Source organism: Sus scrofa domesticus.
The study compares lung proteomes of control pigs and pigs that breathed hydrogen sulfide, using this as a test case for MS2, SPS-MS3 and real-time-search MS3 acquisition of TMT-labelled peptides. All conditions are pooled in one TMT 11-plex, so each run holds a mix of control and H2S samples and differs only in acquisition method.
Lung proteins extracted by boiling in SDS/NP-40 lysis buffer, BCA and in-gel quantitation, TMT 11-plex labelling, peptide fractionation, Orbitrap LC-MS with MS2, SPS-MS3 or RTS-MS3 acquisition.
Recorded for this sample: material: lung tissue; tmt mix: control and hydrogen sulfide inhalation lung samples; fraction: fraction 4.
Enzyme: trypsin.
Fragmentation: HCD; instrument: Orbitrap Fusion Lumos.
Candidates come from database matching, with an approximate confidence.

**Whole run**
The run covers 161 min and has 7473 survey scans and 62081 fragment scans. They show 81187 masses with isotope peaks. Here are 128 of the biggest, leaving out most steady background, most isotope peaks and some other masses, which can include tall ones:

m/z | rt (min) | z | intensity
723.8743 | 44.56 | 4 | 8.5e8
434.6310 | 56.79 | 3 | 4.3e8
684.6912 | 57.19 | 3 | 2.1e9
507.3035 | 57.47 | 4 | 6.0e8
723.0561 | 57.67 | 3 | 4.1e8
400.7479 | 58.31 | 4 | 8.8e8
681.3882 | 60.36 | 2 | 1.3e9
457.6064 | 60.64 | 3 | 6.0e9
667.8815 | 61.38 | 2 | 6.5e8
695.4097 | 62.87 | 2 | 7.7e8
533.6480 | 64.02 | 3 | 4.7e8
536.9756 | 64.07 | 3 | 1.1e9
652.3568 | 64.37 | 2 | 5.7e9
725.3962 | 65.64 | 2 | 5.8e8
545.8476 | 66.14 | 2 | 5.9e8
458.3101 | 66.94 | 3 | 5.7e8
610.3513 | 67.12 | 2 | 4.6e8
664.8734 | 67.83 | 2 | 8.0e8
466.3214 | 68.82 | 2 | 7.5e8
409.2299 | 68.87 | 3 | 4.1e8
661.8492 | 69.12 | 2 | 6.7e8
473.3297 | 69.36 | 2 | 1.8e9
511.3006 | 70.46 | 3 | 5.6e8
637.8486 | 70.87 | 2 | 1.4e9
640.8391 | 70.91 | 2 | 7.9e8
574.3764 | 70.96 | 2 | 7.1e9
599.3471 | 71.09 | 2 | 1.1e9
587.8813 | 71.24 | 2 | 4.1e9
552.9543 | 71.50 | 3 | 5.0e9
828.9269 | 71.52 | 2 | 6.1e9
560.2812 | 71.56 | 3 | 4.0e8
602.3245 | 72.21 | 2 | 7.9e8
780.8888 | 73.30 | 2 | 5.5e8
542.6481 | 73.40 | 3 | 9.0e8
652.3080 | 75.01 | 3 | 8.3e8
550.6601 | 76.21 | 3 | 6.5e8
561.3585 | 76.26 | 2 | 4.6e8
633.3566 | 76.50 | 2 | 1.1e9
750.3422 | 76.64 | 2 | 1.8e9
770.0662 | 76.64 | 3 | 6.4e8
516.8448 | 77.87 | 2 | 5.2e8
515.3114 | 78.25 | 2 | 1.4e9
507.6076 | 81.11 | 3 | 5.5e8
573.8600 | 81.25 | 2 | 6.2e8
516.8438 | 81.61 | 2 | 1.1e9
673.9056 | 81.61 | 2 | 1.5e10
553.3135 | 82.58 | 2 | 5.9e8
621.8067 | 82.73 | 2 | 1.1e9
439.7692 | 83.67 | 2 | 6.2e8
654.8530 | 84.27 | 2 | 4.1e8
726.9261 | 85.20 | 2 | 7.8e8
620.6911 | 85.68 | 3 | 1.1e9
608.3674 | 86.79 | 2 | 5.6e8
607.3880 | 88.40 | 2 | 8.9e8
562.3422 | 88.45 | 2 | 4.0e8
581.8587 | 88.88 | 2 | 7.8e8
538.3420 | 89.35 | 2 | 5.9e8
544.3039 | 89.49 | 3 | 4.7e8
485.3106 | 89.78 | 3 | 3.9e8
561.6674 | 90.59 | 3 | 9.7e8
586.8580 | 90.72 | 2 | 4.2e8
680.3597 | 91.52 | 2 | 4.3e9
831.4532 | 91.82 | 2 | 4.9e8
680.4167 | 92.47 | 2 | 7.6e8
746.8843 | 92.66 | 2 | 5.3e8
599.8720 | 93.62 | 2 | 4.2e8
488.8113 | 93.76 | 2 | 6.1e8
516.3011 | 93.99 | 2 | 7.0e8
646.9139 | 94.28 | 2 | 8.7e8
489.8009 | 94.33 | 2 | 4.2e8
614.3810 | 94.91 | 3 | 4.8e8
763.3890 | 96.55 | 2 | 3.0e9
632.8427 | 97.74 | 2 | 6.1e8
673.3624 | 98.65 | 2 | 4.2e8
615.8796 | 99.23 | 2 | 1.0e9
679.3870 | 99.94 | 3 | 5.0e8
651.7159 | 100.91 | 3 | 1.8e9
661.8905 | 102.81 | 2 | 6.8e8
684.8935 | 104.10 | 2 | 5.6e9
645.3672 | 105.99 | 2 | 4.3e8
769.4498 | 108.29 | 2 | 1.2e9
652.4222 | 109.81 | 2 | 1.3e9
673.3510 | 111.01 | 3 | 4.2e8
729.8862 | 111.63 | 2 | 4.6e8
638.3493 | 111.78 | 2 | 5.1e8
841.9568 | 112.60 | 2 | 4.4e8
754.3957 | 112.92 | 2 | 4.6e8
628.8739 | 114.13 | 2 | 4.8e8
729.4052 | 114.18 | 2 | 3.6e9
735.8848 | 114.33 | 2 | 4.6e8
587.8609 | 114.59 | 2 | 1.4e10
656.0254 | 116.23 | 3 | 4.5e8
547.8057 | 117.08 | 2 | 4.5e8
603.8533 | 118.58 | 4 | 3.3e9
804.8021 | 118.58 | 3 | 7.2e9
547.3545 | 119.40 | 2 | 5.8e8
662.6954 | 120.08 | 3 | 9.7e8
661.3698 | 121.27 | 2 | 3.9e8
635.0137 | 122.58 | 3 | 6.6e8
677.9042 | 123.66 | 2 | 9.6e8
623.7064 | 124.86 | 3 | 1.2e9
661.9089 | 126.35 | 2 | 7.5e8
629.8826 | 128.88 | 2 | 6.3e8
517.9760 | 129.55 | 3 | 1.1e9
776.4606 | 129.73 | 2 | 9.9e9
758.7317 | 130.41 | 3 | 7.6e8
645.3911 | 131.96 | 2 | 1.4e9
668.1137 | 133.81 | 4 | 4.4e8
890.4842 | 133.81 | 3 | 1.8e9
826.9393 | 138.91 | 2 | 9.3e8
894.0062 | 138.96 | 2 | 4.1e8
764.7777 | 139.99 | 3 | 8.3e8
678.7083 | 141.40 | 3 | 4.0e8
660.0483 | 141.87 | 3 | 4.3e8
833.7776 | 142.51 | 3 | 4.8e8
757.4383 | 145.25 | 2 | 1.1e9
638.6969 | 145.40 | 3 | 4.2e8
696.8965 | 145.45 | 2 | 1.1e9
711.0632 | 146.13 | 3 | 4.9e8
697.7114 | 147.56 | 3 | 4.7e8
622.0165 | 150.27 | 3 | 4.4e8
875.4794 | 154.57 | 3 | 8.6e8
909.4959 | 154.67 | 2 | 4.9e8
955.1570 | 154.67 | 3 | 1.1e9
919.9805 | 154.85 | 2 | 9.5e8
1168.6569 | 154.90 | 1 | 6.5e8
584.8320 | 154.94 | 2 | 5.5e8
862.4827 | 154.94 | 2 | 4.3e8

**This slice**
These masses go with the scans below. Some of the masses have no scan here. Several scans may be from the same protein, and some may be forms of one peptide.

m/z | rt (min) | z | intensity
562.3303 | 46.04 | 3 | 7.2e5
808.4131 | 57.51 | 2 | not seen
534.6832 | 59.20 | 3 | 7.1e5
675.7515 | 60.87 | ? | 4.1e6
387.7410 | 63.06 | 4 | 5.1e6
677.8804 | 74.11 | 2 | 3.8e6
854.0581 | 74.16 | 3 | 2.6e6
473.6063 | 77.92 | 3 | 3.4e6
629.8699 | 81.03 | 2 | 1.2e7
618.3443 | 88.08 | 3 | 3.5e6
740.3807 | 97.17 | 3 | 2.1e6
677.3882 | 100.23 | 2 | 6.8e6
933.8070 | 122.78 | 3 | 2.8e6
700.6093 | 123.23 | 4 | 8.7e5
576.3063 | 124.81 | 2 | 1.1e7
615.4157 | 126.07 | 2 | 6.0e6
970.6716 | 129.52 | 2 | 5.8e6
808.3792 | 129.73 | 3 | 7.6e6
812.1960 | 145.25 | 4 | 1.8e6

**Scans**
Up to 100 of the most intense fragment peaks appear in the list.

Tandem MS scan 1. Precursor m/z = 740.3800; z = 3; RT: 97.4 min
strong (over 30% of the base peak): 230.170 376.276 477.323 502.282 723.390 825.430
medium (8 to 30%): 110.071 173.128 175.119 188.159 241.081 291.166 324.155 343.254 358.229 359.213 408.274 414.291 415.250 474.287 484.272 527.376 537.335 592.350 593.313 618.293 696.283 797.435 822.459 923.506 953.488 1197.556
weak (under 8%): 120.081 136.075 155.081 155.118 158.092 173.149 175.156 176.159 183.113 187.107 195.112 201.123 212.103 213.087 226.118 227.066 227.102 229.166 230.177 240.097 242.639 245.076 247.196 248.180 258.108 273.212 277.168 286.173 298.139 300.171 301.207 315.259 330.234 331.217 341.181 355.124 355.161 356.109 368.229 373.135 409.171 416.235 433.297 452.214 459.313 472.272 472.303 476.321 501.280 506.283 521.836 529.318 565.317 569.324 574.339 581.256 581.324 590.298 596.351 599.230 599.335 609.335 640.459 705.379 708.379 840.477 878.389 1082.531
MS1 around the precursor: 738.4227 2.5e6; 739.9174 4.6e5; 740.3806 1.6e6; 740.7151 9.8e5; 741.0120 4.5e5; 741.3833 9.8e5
Hits:
1. [TMT6plex]-QGSPPEQEDVTVMDTK[TMT6plex] (confidence 0.99)
Identified fragments: [(502.28, "b3"), (230.17, "tag ion"), (477.32, "y2"), (376.28, "y1"), (825.43, "b6"), (723.39, "y4"), (484.27, "b3-H2O"), (592.35, "y3"), (474.29, "a3"), (696.28, "internal PPEQED"), (415.25, "b2"), (1197.56, "b9"), (358.23, "b1"), (797.44, "a6"), (923.51, "y6"), (822.46, "y5"), (953.49, "b7"), (324.16, "internal PPE"), (173.13, "internal VT-CO"), (452.21, "internal PPEQ"), (355.12, "internal QED-H2O"), (227.10, "internal PE"), (355.16, "internal PEQ"), (330.23, "a1"), (201.12, "internal VT"), (599.34, "b4"), (245.08, "internal ED"), (599.23, "internal PEQED"), (373.14, "internal QED"), (1082.53, "b8"), (183.11, "internal VT-H2O"), (581.32, "b4-H2O"), (574.34, "y3-H2O"), (195.11, "internal PP"), (705.38, "y4-H2O"), (227.07, "internal ED-H2O"), (581.26, "internal PPEQE"), (240.10, "internal EQ-H2O"), (258.11, "internal EQ"), (459.31, "y2-H2O")]

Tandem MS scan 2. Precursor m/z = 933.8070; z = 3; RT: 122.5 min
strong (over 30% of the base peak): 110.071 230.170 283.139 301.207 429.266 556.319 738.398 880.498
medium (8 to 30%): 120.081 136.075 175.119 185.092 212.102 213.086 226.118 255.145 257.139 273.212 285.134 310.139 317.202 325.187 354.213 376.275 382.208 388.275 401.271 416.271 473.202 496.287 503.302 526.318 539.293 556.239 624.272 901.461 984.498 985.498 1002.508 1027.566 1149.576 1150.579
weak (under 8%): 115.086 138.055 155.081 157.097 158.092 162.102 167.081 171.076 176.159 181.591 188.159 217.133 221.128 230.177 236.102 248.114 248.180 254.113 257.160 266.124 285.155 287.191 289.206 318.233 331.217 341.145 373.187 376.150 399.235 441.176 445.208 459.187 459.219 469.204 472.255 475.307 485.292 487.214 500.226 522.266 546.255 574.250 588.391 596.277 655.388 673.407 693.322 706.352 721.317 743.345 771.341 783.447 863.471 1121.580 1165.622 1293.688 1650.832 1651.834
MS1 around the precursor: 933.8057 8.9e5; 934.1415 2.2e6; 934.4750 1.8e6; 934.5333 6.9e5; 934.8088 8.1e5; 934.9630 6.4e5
Hits:
1. [TMT6plex]-AQPPDYTFPSSSGAHFPQVPGGAVR (confidence 0.99)
Identified fragments: [(429.27, "b2"), (230.17, "tag ion"), (880.50, "y9"), (301.21, "b1"), (738.40, "b5"), (110.07, "immonium H"), (556.32, "y6"), (283.14, "internal PGGA"), (226.12, "internal QP"), (401.27, "a2"), (175.12, "y1"), (120.08, "immonium F"), (382.21, "internal QVPG"), (539.29, "y6-NH3"), (136.08, "immonium Y"), (273.21, "a1"), (1027.57, "y10"), (901.46, "b6"), (310.14, "internal PPD"), (1002.51, "b7"), (213.09, "internal PD"), (257.14, "internal HF-CO"), (212.10, "internal PGG"), (1150.58, "b8 isotope"), (285.13, "internal HF"), (1149.58, "b8"), (473.20, "internal PPDY"), (325.19, "internal PQV"), (526.32, "b3"), (985.50, "b7-H2O isotope"), (185.09, "internal PS"), (984.50, "b7-H2O"), (257.16, "y2-NH3"), (655.39, "y7"), (266.12, "internal GAH"), (155.08, "internal PG"), (574.25, "internal PPDYT"), (863.47, "y9-NH3"), (158.09, "y1-NH3"), (167.08, "internal PS-H2O"), (721.32, "internal PPDYTF"), (783.45, "y8"), (376.15, "internal PDY"), (1121.58, "a8"), (157.10, "internal PS-CO"), (487.21, "internal PSSSGA"), (373.19, "internal FPQ"), (472.26, "internal FPQV"), (1650.83, "y17"), (285.16, "internal GGAV")]

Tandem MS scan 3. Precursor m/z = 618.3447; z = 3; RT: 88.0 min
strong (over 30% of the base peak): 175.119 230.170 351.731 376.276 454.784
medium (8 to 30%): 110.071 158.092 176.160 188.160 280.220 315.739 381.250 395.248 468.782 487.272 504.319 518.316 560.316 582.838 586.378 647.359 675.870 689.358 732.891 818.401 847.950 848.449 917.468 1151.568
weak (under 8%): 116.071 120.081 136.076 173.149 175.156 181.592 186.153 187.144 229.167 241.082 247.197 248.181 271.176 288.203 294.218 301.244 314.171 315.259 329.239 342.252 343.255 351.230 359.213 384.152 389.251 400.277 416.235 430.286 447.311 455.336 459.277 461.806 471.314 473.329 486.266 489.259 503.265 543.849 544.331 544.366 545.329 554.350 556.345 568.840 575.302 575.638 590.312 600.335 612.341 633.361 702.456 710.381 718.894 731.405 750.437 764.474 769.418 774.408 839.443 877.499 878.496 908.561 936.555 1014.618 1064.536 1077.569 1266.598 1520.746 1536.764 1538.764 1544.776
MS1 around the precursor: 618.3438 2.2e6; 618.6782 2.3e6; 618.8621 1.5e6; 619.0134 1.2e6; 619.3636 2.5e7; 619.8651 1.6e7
Hits:
1. [TMT6plex]-K[TMT6plex]DSFVEEGNTLR (confidence 0.99)
Identified fragments: [(230.17, "tag ion"), (175.12, "y1"), (351.73, "b2 2+"), (582.84, "b6 2+"), (468.78, "b4 2+"), (675.87, "b8 2+"), (1151.57, "y10"), (560.32, "y5"), (518.32, "b5 2+"), (689.36, "y6"), (818.40, "y7"), (395.25, "b3 2+"), (647.36, "b7 2+"), (732.89, "b9 2+"), (917.47, "y8"), (158.09, "y1-NH3"), (1266.60, "y11"), (288.20, "y2"), (271.18, "y2-NH3"), (120.08, "immonium F"), (702.46, "b2"), (936.56, "b4"), (1064.54, "y9"), (294.22, "b1 2+"), (908.56, "a4"), (612.34, "parent-H2O 3+"), (486.27, "y4-NH3"), (774.41, "b10-H2O 2+"), (389.25, "y3")]

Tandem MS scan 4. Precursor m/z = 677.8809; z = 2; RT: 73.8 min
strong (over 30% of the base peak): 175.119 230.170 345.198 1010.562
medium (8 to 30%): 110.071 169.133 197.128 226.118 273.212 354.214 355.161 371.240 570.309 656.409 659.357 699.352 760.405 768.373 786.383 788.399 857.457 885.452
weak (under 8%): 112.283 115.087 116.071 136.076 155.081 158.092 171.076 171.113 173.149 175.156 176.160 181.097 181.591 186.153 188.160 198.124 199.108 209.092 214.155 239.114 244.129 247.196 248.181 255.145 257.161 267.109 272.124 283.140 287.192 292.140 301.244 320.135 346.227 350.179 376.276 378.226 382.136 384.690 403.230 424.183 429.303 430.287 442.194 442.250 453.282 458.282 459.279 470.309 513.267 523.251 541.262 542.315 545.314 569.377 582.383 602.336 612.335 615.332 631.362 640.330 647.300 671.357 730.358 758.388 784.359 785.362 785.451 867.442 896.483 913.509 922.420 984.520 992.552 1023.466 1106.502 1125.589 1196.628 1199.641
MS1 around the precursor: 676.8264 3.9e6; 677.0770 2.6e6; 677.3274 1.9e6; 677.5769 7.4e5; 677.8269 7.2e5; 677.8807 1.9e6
Hits:
1. [TMT6plex]-DPQESVVPVR (confidence 0.99)
Identified fragments: [(1010.56, "y9"), (345.20, "b1"), (230.17, "tag ion"), (175.12, "y1"), (786.38, "b5"), (226.12, "internal PQ"), (354.21, "y3-NH3"), (371.24, "y3"), (656.41, "y6"), (169.13, "internal VP-CO"), (885.45, "b6"), (355.16, "internal PQE"), (699.35, "b4"), (768.37, "b5-H2O"), (197.13, "internal VP"), (857.46, "a6"), (570.31, "b3"), (442.19, "internal PQES"), (984.52, "b7"), (867.44, "b6-H2O"), (785.45, "y7"), (541.26, "internal PQESV"), (470.31, "y4"), (913.51, "y8"), (640.33, "internal PQESVV"), (158.09, "y1-NH3"), (992.55, "y9-H2O"), (758.39, "a5"), (257.16, "y2-NH3"), (569.38, "y5"), (671.36, "a4"), (198.12, "internal PQ-CO"), (453.28, "y4-NH3"), (442.25, "b2"), (896.48, "y8-NH3"), (542.32, "a3")]
Probably co-isolated: [TMT6plex]-DLSGGEPQGAPTPVM[Oxidation]THHEDLDR/4 at m/z 676.83, with y3 403.23, b2 458.28, b3 545.31, b4 602.34, y5 647.30, b5 659.36, y6 784.36, b6 788.40

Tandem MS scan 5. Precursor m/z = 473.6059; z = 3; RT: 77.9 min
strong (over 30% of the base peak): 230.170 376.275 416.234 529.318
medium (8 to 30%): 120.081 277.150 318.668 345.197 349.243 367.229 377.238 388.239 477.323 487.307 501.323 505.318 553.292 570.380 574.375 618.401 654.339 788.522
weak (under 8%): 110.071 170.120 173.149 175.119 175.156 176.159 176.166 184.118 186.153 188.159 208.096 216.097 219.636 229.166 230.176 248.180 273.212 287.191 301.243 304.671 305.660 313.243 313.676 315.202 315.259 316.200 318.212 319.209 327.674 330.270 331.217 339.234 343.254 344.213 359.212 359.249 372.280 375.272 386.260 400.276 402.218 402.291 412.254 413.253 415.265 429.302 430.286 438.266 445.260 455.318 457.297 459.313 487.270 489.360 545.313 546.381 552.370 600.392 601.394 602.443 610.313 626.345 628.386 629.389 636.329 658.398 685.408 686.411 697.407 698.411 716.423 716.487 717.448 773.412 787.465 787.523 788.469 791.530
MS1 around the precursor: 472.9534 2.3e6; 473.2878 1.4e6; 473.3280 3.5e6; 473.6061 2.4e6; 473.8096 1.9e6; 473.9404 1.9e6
Hits:
1. [TMT6plex]-HADTFLEK[TMT6plex] (confidence 0.99)
Identified fragments: [(230.17, "tag ion"), (376.28, "y1"), (505.32, "y2"), (553.29, "b3"), (120.08, "immonium F"), (367.23, "b1"), (277.15, "b3 2+"), (618.40, "y3"), (654.34, "b4"), (487.31, "y2-H2O"), (318.67, "b4-H2O 2+"), (636.33, "b4-H2O"), (438.27, "b2"), (327.67, "b4 2+"), (110.07, "immonium H"), (339.23, "a1"), (184.12, "b1 2+"), (626.35, "a4"), (359.25, "y1-NH3"), (219.64, "b2 2+"), (600.39, "y3-H2O")]

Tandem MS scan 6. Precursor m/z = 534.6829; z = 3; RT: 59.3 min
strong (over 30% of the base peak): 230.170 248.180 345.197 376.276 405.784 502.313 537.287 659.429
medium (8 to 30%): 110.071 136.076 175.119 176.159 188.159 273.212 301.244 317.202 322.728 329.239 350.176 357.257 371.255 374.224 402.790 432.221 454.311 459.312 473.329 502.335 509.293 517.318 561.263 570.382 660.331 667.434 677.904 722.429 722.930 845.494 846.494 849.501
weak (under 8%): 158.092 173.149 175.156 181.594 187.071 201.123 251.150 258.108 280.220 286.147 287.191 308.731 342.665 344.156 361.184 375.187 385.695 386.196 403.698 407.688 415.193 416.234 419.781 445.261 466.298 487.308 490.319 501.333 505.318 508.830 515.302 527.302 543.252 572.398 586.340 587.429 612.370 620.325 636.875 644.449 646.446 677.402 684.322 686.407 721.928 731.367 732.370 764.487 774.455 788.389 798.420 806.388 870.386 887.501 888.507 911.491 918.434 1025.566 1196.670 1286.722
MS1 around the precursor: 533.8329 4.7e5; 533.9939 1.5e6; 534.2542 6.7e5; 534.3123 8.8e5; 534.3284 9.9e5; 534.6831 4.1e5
Hits:
1. [TMT6plex]-K[TMT6plex]GPPPPPPK[TMT6plex] (confidence 0.90)
Identified fragments: [(230.17, "tag ion"), (376.28, "y1"), (371.26, "b3 2+"), (322.73, "b2 2+"), (473.33, "y2"), (570.38, "y3"), (667.43, "y4"), (764.49, "y5"), (419.78, "b4 2+"), (644.45, "b2"), (587.43, "b1")]

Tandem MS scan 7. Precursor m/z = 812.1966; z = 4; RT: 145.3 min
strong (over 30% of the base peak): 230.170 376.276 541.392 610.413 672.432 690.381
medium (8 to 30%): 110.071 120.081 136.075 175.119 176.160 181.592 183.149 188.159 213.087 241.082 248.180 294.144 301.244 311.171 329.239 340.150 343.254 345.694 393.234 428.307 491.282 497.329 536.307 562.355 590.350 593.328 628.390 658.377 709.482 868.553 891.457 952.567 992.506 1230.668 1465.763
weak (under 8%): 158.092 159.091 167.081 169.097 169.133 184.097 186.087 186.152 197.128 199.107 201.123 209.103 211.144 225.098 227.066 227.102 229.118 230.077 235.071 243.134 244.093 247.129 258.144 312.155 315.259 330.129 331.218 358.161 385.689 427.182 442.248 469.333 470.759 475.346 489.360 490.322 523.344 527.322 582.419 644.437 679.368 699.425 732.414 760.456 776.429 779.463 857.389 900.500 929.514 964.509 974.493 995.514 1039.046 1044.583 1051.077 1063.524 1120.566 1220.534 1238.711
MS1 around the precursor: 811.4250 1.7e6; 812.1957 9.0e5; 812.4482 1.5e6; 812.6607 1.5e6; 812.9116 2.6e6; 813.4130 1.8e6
Hits:
1. [TMT6plex]-VVLMPVNAGQPLHASNIELLDNPGC[Carbamidomethyl]K[TMT6plex] picked at isotope +1 (confidence 0.90)
Identified fragments: [(230.17, "tag ion"), (672.43, "b4"), (376.28, "y1"), (541.39, "b3"), (690.38, "y4"), (593.33, "y3"), (110.07, "immonium H"), (428.31, "b2"), (536.31, "y2"), (329.24, "b1"), (345.69, "y4 2+"), (301.24, "a1"), (868.55, "b6"), (311.17, "internal PVN"), (1238.71, "b10"), (929.51, "b16 2+"), (995.51, "y16-NH3 2+"), (644.44, "a4")]

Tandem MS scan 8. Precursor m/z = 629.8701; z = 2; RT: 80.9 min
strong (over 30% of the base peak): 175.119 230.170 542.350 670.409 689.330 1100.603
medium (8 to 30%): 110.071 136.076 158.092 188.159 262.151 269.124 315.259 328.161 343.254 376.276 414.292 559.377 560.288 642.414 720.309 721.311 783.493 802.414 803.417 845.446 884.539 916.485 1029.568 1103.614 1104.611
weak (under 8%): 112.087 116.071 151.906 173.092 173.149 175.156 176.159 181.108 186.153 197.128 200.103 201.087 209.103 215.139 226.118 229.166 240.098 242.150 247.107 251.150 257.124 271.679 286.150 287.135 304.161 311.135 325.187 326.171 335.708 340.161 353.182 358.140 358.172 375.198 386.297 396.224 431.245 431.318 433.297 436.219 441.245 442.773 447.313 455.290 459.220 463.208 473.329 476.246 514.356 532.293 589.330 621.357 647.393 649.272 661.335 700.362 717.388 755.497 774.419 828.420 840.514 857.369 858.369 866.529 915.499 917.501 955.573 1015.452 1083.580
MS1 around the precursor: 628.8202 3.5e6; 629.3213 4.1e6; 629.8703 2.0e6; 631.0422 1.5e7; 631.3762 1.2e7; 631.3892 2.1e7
Hits:
1. [TMT6plex]-LAQQLTAER (confidence 0.99)
Identified fragments: [(230.17, "tag ion"), (175.12, "y1"), (670.41, "b4"), (542.35, "b3"), (916.49, "y8"), (343.25, "b1"), (414.29, "b2"), (315.26, "a1"), (783.49, "b5"), (158.09, "y1-NH3"), (642.41, "a4"), (328.16, "internal AQQ"), (884.54, "b6"), (845.45, "y7"), (589.33, "y5"), (287.14, "y2-NH3"), (476.25, "y4"), (717.39, "y6"), (866.53, "b6-H2O"), (304.16, "y2"), (514.36, "a3"), (375.20, "y3"), (755.50, "a5"), (441.25, "internal AQQL"), (386.30, "a2"), (828.42, "y7-NH3"), (358.17, "y3-NH3"), (286.15, "y2-H2O"), (621.36, "parent-NH3 2+"), (459.22, "y4-NH3"), (112.09, "immonium R-NH3"), (700.36, "y6-NH3"), (955.57, "b7")]
Probably co-isolated: [TMT6plex]-SNEELILHAGEC[Carbamidomethyl]QR/3 at m/z 628.99, with b2 431.25, y3 463.21, b3 560.29, y5 649.27, b4 689.33, y6 720.31, b5 802.41, y7 857.37, b6 915.50

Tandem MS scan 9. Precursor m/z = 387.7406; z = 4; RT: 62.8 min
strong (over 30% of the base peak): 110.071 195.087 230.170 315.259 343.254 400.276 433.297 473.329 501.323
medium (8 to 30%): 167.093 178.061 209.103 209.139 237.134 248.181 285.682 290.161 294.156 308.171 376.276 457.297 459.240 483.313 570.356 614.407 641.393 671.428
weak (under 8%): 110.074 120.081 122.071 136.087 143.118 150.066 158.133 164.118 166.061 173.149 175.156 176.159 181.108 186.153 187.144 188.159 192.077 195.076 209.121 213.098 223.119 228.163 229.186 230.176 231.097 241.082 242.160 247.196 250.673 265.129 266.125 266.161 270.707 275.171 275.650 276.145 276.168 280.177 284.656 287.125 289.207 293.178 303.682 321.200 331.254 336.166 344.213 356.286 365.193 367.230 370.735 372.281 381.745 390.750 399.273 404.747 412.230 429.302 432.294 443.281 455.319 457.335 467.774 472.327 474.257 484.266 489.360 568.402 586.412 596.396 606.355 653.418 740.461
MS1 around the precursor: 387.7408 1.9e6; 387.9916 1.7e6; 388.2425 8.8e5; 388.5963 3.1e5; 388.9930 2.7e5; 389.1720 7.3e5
Hits:
1. [TMT6plex]-IGTIGHVAHGK[TMT6plex] (confidence 0.99)
Identified fragments: [(433.30, "y2"), (230.17, "tag ion"), (195.09, "internal GH"), (400.28, "b2"), (110.07, "immonium H"), (501.32, "b3"), (473.33, "a3"), (343.25, "b1"), (315.26, "a1"), (570.36, "y3"), (641.39, "y4"), (294.16, "internal GHV"), (671.43, "b5"), (376.28, "y1"), (285.68, "y3 2+"), (167.09, "internal GH-CO"), (483.31, "b3-H2O"), (209.14, "internal HV-CO"), (308.17, "internal IGH"), (237.13, "internal HV"), (209.10, "internal AH"), (614.41, "b4"), (365.19, "internal GHVA"), (740.46, "y5"), (372.28, "a2"), (181.11, "internal AH-CO"), (586.41, "a4"), (404.75, "b6 2+"), (321.20, "y4 2+"), (653.42, "b5-H2O"), (266.13, "internal AHG"), (293.18, "y6 3+"), (370.74, "y5 2+"), (596.40, "b4-H2O"), (467.77, "y7 2+")]

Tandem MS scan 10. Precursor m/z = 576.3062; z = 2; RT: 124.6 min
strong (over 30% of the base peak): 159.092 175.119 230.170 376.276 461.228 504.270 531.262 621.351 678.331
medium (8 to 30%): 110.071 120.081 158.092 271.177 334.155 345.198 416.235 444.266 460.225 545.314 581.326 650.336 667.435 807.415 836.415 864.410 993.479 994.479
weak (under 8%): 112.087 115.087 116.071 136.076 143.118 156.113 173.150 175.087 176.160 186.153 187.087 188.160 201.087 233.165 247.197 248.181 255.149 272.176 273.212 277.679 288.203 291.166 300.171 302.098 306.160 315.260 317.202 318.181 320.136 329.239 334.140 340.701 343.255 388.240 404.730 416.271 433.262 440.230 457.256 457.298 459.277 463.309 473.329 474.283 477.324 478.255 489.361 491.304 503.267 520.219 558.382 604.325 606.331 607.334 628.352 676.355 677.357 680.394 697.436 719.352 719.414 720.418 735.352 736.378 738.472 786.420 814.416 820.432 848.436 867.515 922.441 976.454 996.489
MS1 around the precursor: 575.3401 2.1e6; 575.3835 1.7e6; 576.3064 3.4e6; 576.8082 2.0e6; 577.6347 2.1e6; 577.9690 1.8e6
Hits:
1. [TMT6plex]-DADFWLR (confidence 0.99)
Identified fragments: [(531.26, "b3"), (230.17, "tag ion"), (678.33, "b4"), (621.35, "y4"), (175.12, "y1"), (159.09, "immonium W"), (807.42, "y6"), (120.08, "immonium F"), (345.20, "b1"), (836.42, "a5"), (650.34, "a4"), (864.41, "b5"), (271.18, "y2-NH3"), (158.09, "y1-NH3"), (334.16, "internal FW"), (416.24, "b2"), (388.24, "a2"), (306.16, "internal FW-CO"), (457.26, "y3-NH3"), (288.20, "y2"), (272.18, "internal WL-CO"), (474.28, "y3"), (334.14, "internal ADF"), (736.38, "y5"), (503.27, "a3"), (300.17, "internal WL"), (604.33, "y4-NH3"), (719.35, "y5-NH3"), (520.22, "internal ADFW"), (317.20, "a1"), (112.09, "immonium R-NH3")]

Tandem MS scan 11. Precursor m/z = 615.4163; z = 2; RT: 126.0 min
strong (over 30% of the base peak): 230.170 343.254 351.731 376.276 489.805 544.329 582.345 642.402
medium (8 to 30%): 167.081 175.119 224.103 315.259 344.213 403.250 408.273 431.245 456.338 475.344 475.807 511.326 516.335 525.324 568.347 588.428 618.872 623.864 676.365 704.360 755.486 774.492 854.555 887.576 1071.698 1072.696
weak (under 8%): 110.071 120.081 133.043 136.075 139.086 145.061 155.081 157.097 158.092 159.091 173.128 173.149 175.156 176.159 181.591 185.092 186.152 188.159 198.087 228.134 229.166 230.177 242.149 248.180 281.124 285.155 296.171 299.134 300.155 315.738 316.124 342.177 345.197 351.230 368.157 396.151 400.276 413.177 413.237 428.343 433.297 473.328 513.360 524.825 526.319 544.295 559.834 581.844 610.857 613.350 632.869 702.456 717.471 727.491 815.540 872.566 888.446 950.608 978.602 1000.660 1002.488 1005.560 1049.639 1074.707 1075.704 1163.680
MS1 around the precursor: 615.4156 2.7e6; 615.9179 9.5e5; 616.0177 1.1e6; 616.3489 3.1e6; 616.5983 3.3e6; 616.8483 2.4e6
Hits:
1. [TMT6plex]-LLGEIVK[TMT6plex] (confidence 0.85)
2. [TMT6plex]-ILGELVK[TMT6plex] (confidence 0.10)
Identified fragments (best match): [(230.17, "tag ion"), (642.40, "b4"), (376.28, "y1"), (343.25, "b1"), (315.26, "a1"), (774.49, "y5"), (887.58, "y6"), (475.34, "y2"), (755.49, "b5"), (456.34, "b2"), (588.43, "y3"), (854.56, "b6"), (513.36, "b3"), (300.16, "internal LGE"), (727.49, "a5"), (413.24, "internal LGEI"), (717.47, "y4"), (428.34, "a2")]

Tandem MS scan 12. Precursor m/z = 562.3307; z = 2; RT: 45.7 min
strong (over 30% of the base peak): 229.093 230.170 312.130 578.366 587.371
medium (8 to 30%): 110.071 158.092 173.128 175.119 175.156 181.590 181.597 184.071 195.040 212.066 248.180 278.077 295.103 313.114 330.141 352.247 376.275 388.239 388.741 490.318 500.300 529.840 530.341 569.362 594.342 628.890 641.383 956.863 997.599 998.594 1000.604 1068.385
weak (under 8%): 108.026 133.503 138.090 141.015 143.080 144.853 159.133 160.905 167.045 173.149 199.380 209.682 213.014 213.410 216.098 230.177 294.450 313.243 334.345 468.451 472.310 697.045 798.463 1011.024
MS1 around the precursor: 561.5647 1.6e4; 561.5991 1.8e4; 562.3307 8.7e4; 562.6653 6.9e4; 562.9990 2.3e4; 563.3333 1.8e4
Hits: no reliable match

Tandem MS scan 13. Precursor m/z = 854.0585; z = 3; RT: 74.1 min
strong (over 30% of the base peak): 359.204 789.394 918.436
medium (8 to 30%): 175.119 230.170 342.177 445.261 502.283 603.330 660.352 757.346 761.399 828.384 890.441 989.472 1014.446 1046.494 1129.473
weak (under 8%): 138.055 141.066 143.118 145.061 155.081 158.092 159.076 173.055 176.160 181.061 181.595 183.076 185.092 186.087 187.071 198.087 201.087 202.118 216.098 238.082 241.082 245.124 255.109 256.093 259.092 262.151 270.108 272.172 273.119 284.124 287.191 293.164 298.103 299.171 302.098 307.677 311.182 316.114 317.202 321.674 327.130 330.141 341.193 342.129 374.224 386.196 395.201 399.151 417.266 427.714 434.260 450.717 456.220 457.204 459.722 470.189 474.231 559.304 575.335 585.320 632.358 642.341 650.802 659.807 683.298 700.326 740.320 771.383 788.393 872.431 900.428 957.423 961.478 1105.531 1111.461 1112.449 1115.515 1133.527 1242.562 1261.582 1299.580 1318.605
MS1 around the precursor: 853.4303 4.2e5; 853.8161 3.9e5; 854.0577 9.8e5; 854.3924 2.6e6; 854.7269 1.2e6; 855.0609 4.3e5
Hits:
1. [TMT6plex]-SGAGTGEEAGSQGLN[Deamidated]GEAGPEDPSR (confidence 0.90)
Identified fragments: [(359.20, "y3"), (789.39, "b7"), (918.44, "b8"), (660.35, "b6"), (175.12, "y1"), (603.33, "b5"), (1014.45, "y10"), (761.40, "a7"), (828.38, "y8"), (757.35, "y7"), (230.17, "tag ion"), (1129.47, "y11"), (502.28, "b4"), (342.18, "y3-NH3"), (989.47, "b9"), (890.44, "a8"), (445.26, "b3"), (1046.49, "b10"), (575.34, "a5"), (341.19, "y3-H2O"), (187.07, "internal GE"), (700.33, "y6"), (374.22, "b2"), (417.27, "a3"), (474.23, "y4"), (342.13, "internal PED"), (1115.52, "b11-H2O"), (216.10, "internal SQ"), (317.20, "b1"), (302.10, "internal N[Deamidated]GE"), (1105.53, "a11"), (1133.53, "b11"), (245.12, "y2-NH3"), (961.48, "a9"), (158.09, "y1-NH3"), (299.17, "internal QGL"), (273.12, "internal GSQ"), (198.09, "internal SQ-H2O"), (255.11, "internal GSQ-H2O"), (399.15, "internal GPED"), (1318.61, "b13"), (642.34, "b6-H2O"), (1112.45, "y11-NH3"), (957.42, "y9"), (145.06, "internal GS"), (900.43, "b8-H2O"), (1299.58, "y13"), (585.32, "b5-H2O"), (284.12, "internal GPE"), (185.09, "internal PS"), (155.08, "internal GP"), (316.11, "internal GEE"), (186.09, "internal QG"), (241.08, "internal EE-H2O"), (183.08, "internal EA-H2O"), (262.15, "y2"), (683.30, "y6-NH3"), (330.14, "internal GSQG"), (1261.58, "b12"), (259.09, "internal EE"), (298.10, "internal GEE-H2O"), (457.20, "y4-NH3"), (173.06, "internal N[Deamidated]G"), (740.32, "y7-NH3"), (159.08, "internal GT"), (771.38, "b7-H2O"), (201.09, "internal EA"), (1242.56, "y12"), (1111.46, "y11-H2O"), (456.22, "y4-H2O"), (141.07, "internal GT-H2O"), (632.36, "a6")]

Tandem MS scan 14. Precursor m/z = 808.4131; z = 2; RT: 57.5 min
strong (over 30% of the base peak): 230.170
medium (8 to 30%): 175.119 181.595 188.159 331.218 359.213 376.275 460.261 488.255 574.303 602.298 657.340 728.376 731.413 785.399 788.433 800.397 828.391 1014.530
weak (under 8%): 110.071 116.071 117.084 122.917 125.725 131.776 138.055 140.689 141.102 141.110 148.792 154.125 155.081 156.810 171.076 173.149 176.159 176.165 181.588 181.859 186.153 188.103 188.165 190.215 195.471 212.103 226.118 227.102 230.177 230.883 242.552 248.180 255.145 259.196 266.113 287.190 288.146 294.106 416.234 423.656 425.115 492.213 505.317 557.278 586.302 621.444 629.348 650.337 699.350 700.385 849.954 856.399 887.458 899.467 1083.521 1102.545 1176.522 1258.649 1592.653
Hits:
1. [TMT6plex]-EENPEGPEEK[TMT6plex] (confidence 0.99)
Identified fragments: [(230.17, "tag ion"), (602.30, "b3"), (359.21, "b1"), (488.26, "b2"), (1014.53, "y7"), (788.43, "y5"), (376.28, "y1"), (331.22, "a1"), (574.30, "a3"), (460.26, "a2"), (731.41, "y4"), (828.39, "b5"), (800.40, "a5"), (505.32, "y2"), (699.35, "b4"), (899.47, "y6-H2O")]

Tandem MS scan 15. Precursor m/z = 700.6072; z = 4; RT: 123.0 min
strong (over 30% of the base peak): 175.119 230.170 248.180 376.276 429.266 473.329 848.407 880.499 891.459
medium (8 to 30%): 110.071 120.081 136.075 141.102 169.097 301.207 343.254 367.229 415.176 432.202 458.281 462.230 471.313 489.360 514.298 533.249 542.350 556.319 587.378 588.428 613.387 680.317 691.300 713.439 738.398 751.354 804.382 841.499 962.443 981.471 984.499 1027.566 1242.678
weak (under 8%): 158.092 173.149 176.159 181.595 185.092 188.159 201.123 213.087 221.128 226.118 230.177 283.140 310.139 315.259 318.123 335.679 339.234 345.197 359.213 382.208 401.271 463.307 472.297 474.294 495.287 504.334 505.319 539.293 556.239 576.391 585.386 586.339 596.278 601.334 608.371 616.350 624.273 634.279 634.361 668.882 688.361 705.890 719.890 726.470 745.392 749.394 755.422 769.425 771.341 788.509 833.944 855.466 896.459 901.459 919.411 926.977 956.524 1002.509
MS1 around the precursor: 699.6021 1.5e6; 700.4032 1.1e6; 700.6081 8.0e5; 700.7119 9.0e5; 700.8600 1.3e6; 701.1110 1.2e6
The same neutral mass as scan 2, in a different charge state. Recurring here: scan 2's b2, b5, b6, b7, y1, y6, y9 and y10.
Hits:
1. [TMT6plex]-AQPPDYTFPSSSGAHFPQVPGGAVR (confidence 0.90)
Identified fragments: [(230.17, "tag ion"), (880.50, "y9"), (429.27, "b2"), (175.12, "y1"), (120.08, "immonium F"), (738.40, "b5"), (136.08, "immonium Y"), (556.32, "y6"), (110.07, "immonium H"), (984.50, "b7-H2O"), (1027.57, "y10"), (301.21, "b1"), (901.46, "b6"), (310.14, "internal PPD"), (283.14, "internal PGGA"), (539.29, "y6-NH3"), (158.09, "y1-NH3"), (382.21, "internal QVPG"), (1002.51, "b7"), (401.27, "a2")]

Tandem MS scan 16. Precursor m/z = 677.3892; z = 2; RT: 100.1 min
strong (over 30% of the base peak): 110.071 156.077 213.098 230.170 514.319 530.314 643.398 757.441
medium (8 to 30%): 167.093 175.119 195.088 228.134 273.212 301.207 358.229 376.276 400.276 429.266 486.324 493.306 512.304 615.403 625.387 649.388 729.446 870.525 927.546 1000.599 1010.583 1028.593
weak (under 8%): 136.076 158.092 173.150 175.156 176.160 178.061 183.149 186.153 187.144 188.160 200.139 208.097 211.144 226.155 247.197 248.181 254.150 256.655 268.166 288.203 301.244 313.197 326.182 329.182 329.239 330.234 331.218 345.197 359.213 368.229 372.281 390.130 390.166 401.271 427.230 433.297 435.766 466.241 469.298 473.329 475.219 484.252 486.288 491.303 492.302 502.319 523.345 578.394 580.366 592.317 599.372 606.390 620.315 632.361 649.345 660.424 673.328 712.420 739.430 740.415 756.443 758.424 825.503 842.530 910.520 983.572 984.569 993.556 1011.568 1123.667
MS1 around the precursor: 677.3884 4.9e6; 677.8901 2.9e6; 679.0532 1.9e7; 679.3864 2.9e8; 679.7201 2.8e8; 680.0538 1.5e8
Hits:
1. [TMT6plex]-QATINIGTIGH (confidence 0.99)
Identified fragments: [(757.44, "b5"), (156.08, "y1"), (213.10, "y2"), (230.17, "tag ion"), (530.31, "b3"), (643.40, "b4"), (110.07, "immonium H"), (358.23, "b1"), (429.27, "b2"), (927.55, "b7"), (195.09, "y2-H2O"), (870.53, "b6"), (512.30, "b3-H2O"), (1028.59, "b8"), (1010.58, "b8-H2O"), (625.39, "b4-H2O"), (615.40, "a4"), (729.45, "a5"), (1000.60, "a8"), (228.13, "internal IN"), (326.18, "y3"), (330.23, "a1"), (842.53, "a6"), (502.32, "a3"), (401.27, "a2"), (910.52, "b7-NH3"), (200.14, "internal IN-CO"), (740.42, "b5-NH3"), (484.25, "y5"), (739.43, "b5-H2O"), (1011.57, "b8-NH3"), (466.24, "y5-H2O"), (329.18, "internal TIN"), (427.23, "y4"), (1123.67, "b9-H2O")]

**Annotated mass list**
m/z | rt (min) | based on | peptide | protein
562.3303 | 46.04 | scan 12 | unknown | -
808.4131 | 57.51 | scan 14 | [TMT6plex]-EENPEGPEEK[TMT6plex] | Family with sequence similarity 114 member A1 (A0A8D0TFQ0)
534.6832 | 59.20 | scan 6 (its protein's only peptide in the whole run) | [TMT6plex]-K[TMT6plex]GPPPPPPK[TMT6plex] | Caskin-1 (A0A8D1Z0L3) (rests on one peptide)
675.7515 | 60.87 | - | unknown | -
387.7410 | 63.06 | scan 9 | [TMT6plex]-IGTIGHVAHGK[TMT6plex] | EIF2S3
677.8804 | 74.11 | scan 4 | [TMT6plex]-DPQESVVPVR | ITPR2
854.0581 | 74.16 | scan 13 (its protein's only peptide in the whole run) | [TMT6plex]-SGAGTGEEAGSQGLN[Deamidated]GEAGPEDPSR | PPM1G (rests on one peptide)
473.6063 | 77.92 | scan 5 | [TMT6plex]-HADTFLEK[TMT6plex] | ITPR2
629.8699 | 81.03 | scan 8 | [TMT6plex]-LAQQLTAER | Family with sequence similarity 114 member A1 (A0A8D0TFQ0)
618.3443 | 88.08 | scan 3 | [TMT6plex]-K[TMT6plex]DSFVEEGNTLR | ITPR2
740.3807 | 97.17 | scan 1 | [TMT6plex]-QGSPPEQEDVTVMDTK[TMT6plex] | ITPR2
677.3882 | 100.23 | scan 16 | [TMT6plex]-QATINIGTIGH | EIF2S3
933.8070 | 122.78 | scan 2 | [TMT6plex]-AQPPDYTFPSSSGAHFPQVPGGAVR | PI4K2A
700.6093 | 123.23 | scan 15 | [TMT6plex]-AQPPDYTFPSSSGAHFPQVPGGAVR | PI4K2A
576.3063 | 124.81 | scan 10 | [TMT6plex]-DADFWLR | PI4K2A
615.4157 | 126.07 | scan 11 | [TMT6plex]-LLGEIVK[TMT6plex] | ITPR2
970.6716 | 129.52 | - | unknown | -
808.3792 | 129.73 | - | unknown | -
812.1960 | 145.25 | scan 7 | [TMT6plex]-VVLMPVNAGQPLHASNIELLDNPGC[Carbamidomethyl]K[TMT6plex] picked at isotope +1 | ITPR2

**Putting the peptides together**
- Scans 1, 3, 4, 5, 7 and 11: 6 peptides of Inositol 1,4,5-trisphosphate receptor (ITPR2, A0A4X1VIX3). These scans cover residues 288-294, 360-385, 968-977, 1133-1148, 1648-1655 and 1863-1874 of its 2880 residues.
- Scans 2, 10 and 15: 2 peptides of Phosphatidylinositol 4-kinase type 2 (PI4K2A, A0A4X1U7Y0). These scans cover residues 13-37 and 269-275 of its 479 residues.
- Scans 8 and 14: 2 peptides of Family with sequence similarity 114 member A1 (A0A8D0TFQ0). These scans cover residues 321-329 and 465-474 of its 606 residues.
- Scans 9 and 16: 2 peptides of Eukaryotic translation initiation factor 2 subunit 3 (EIF2S3, P20461). These scans cover residues 39-54 of its 472 residues.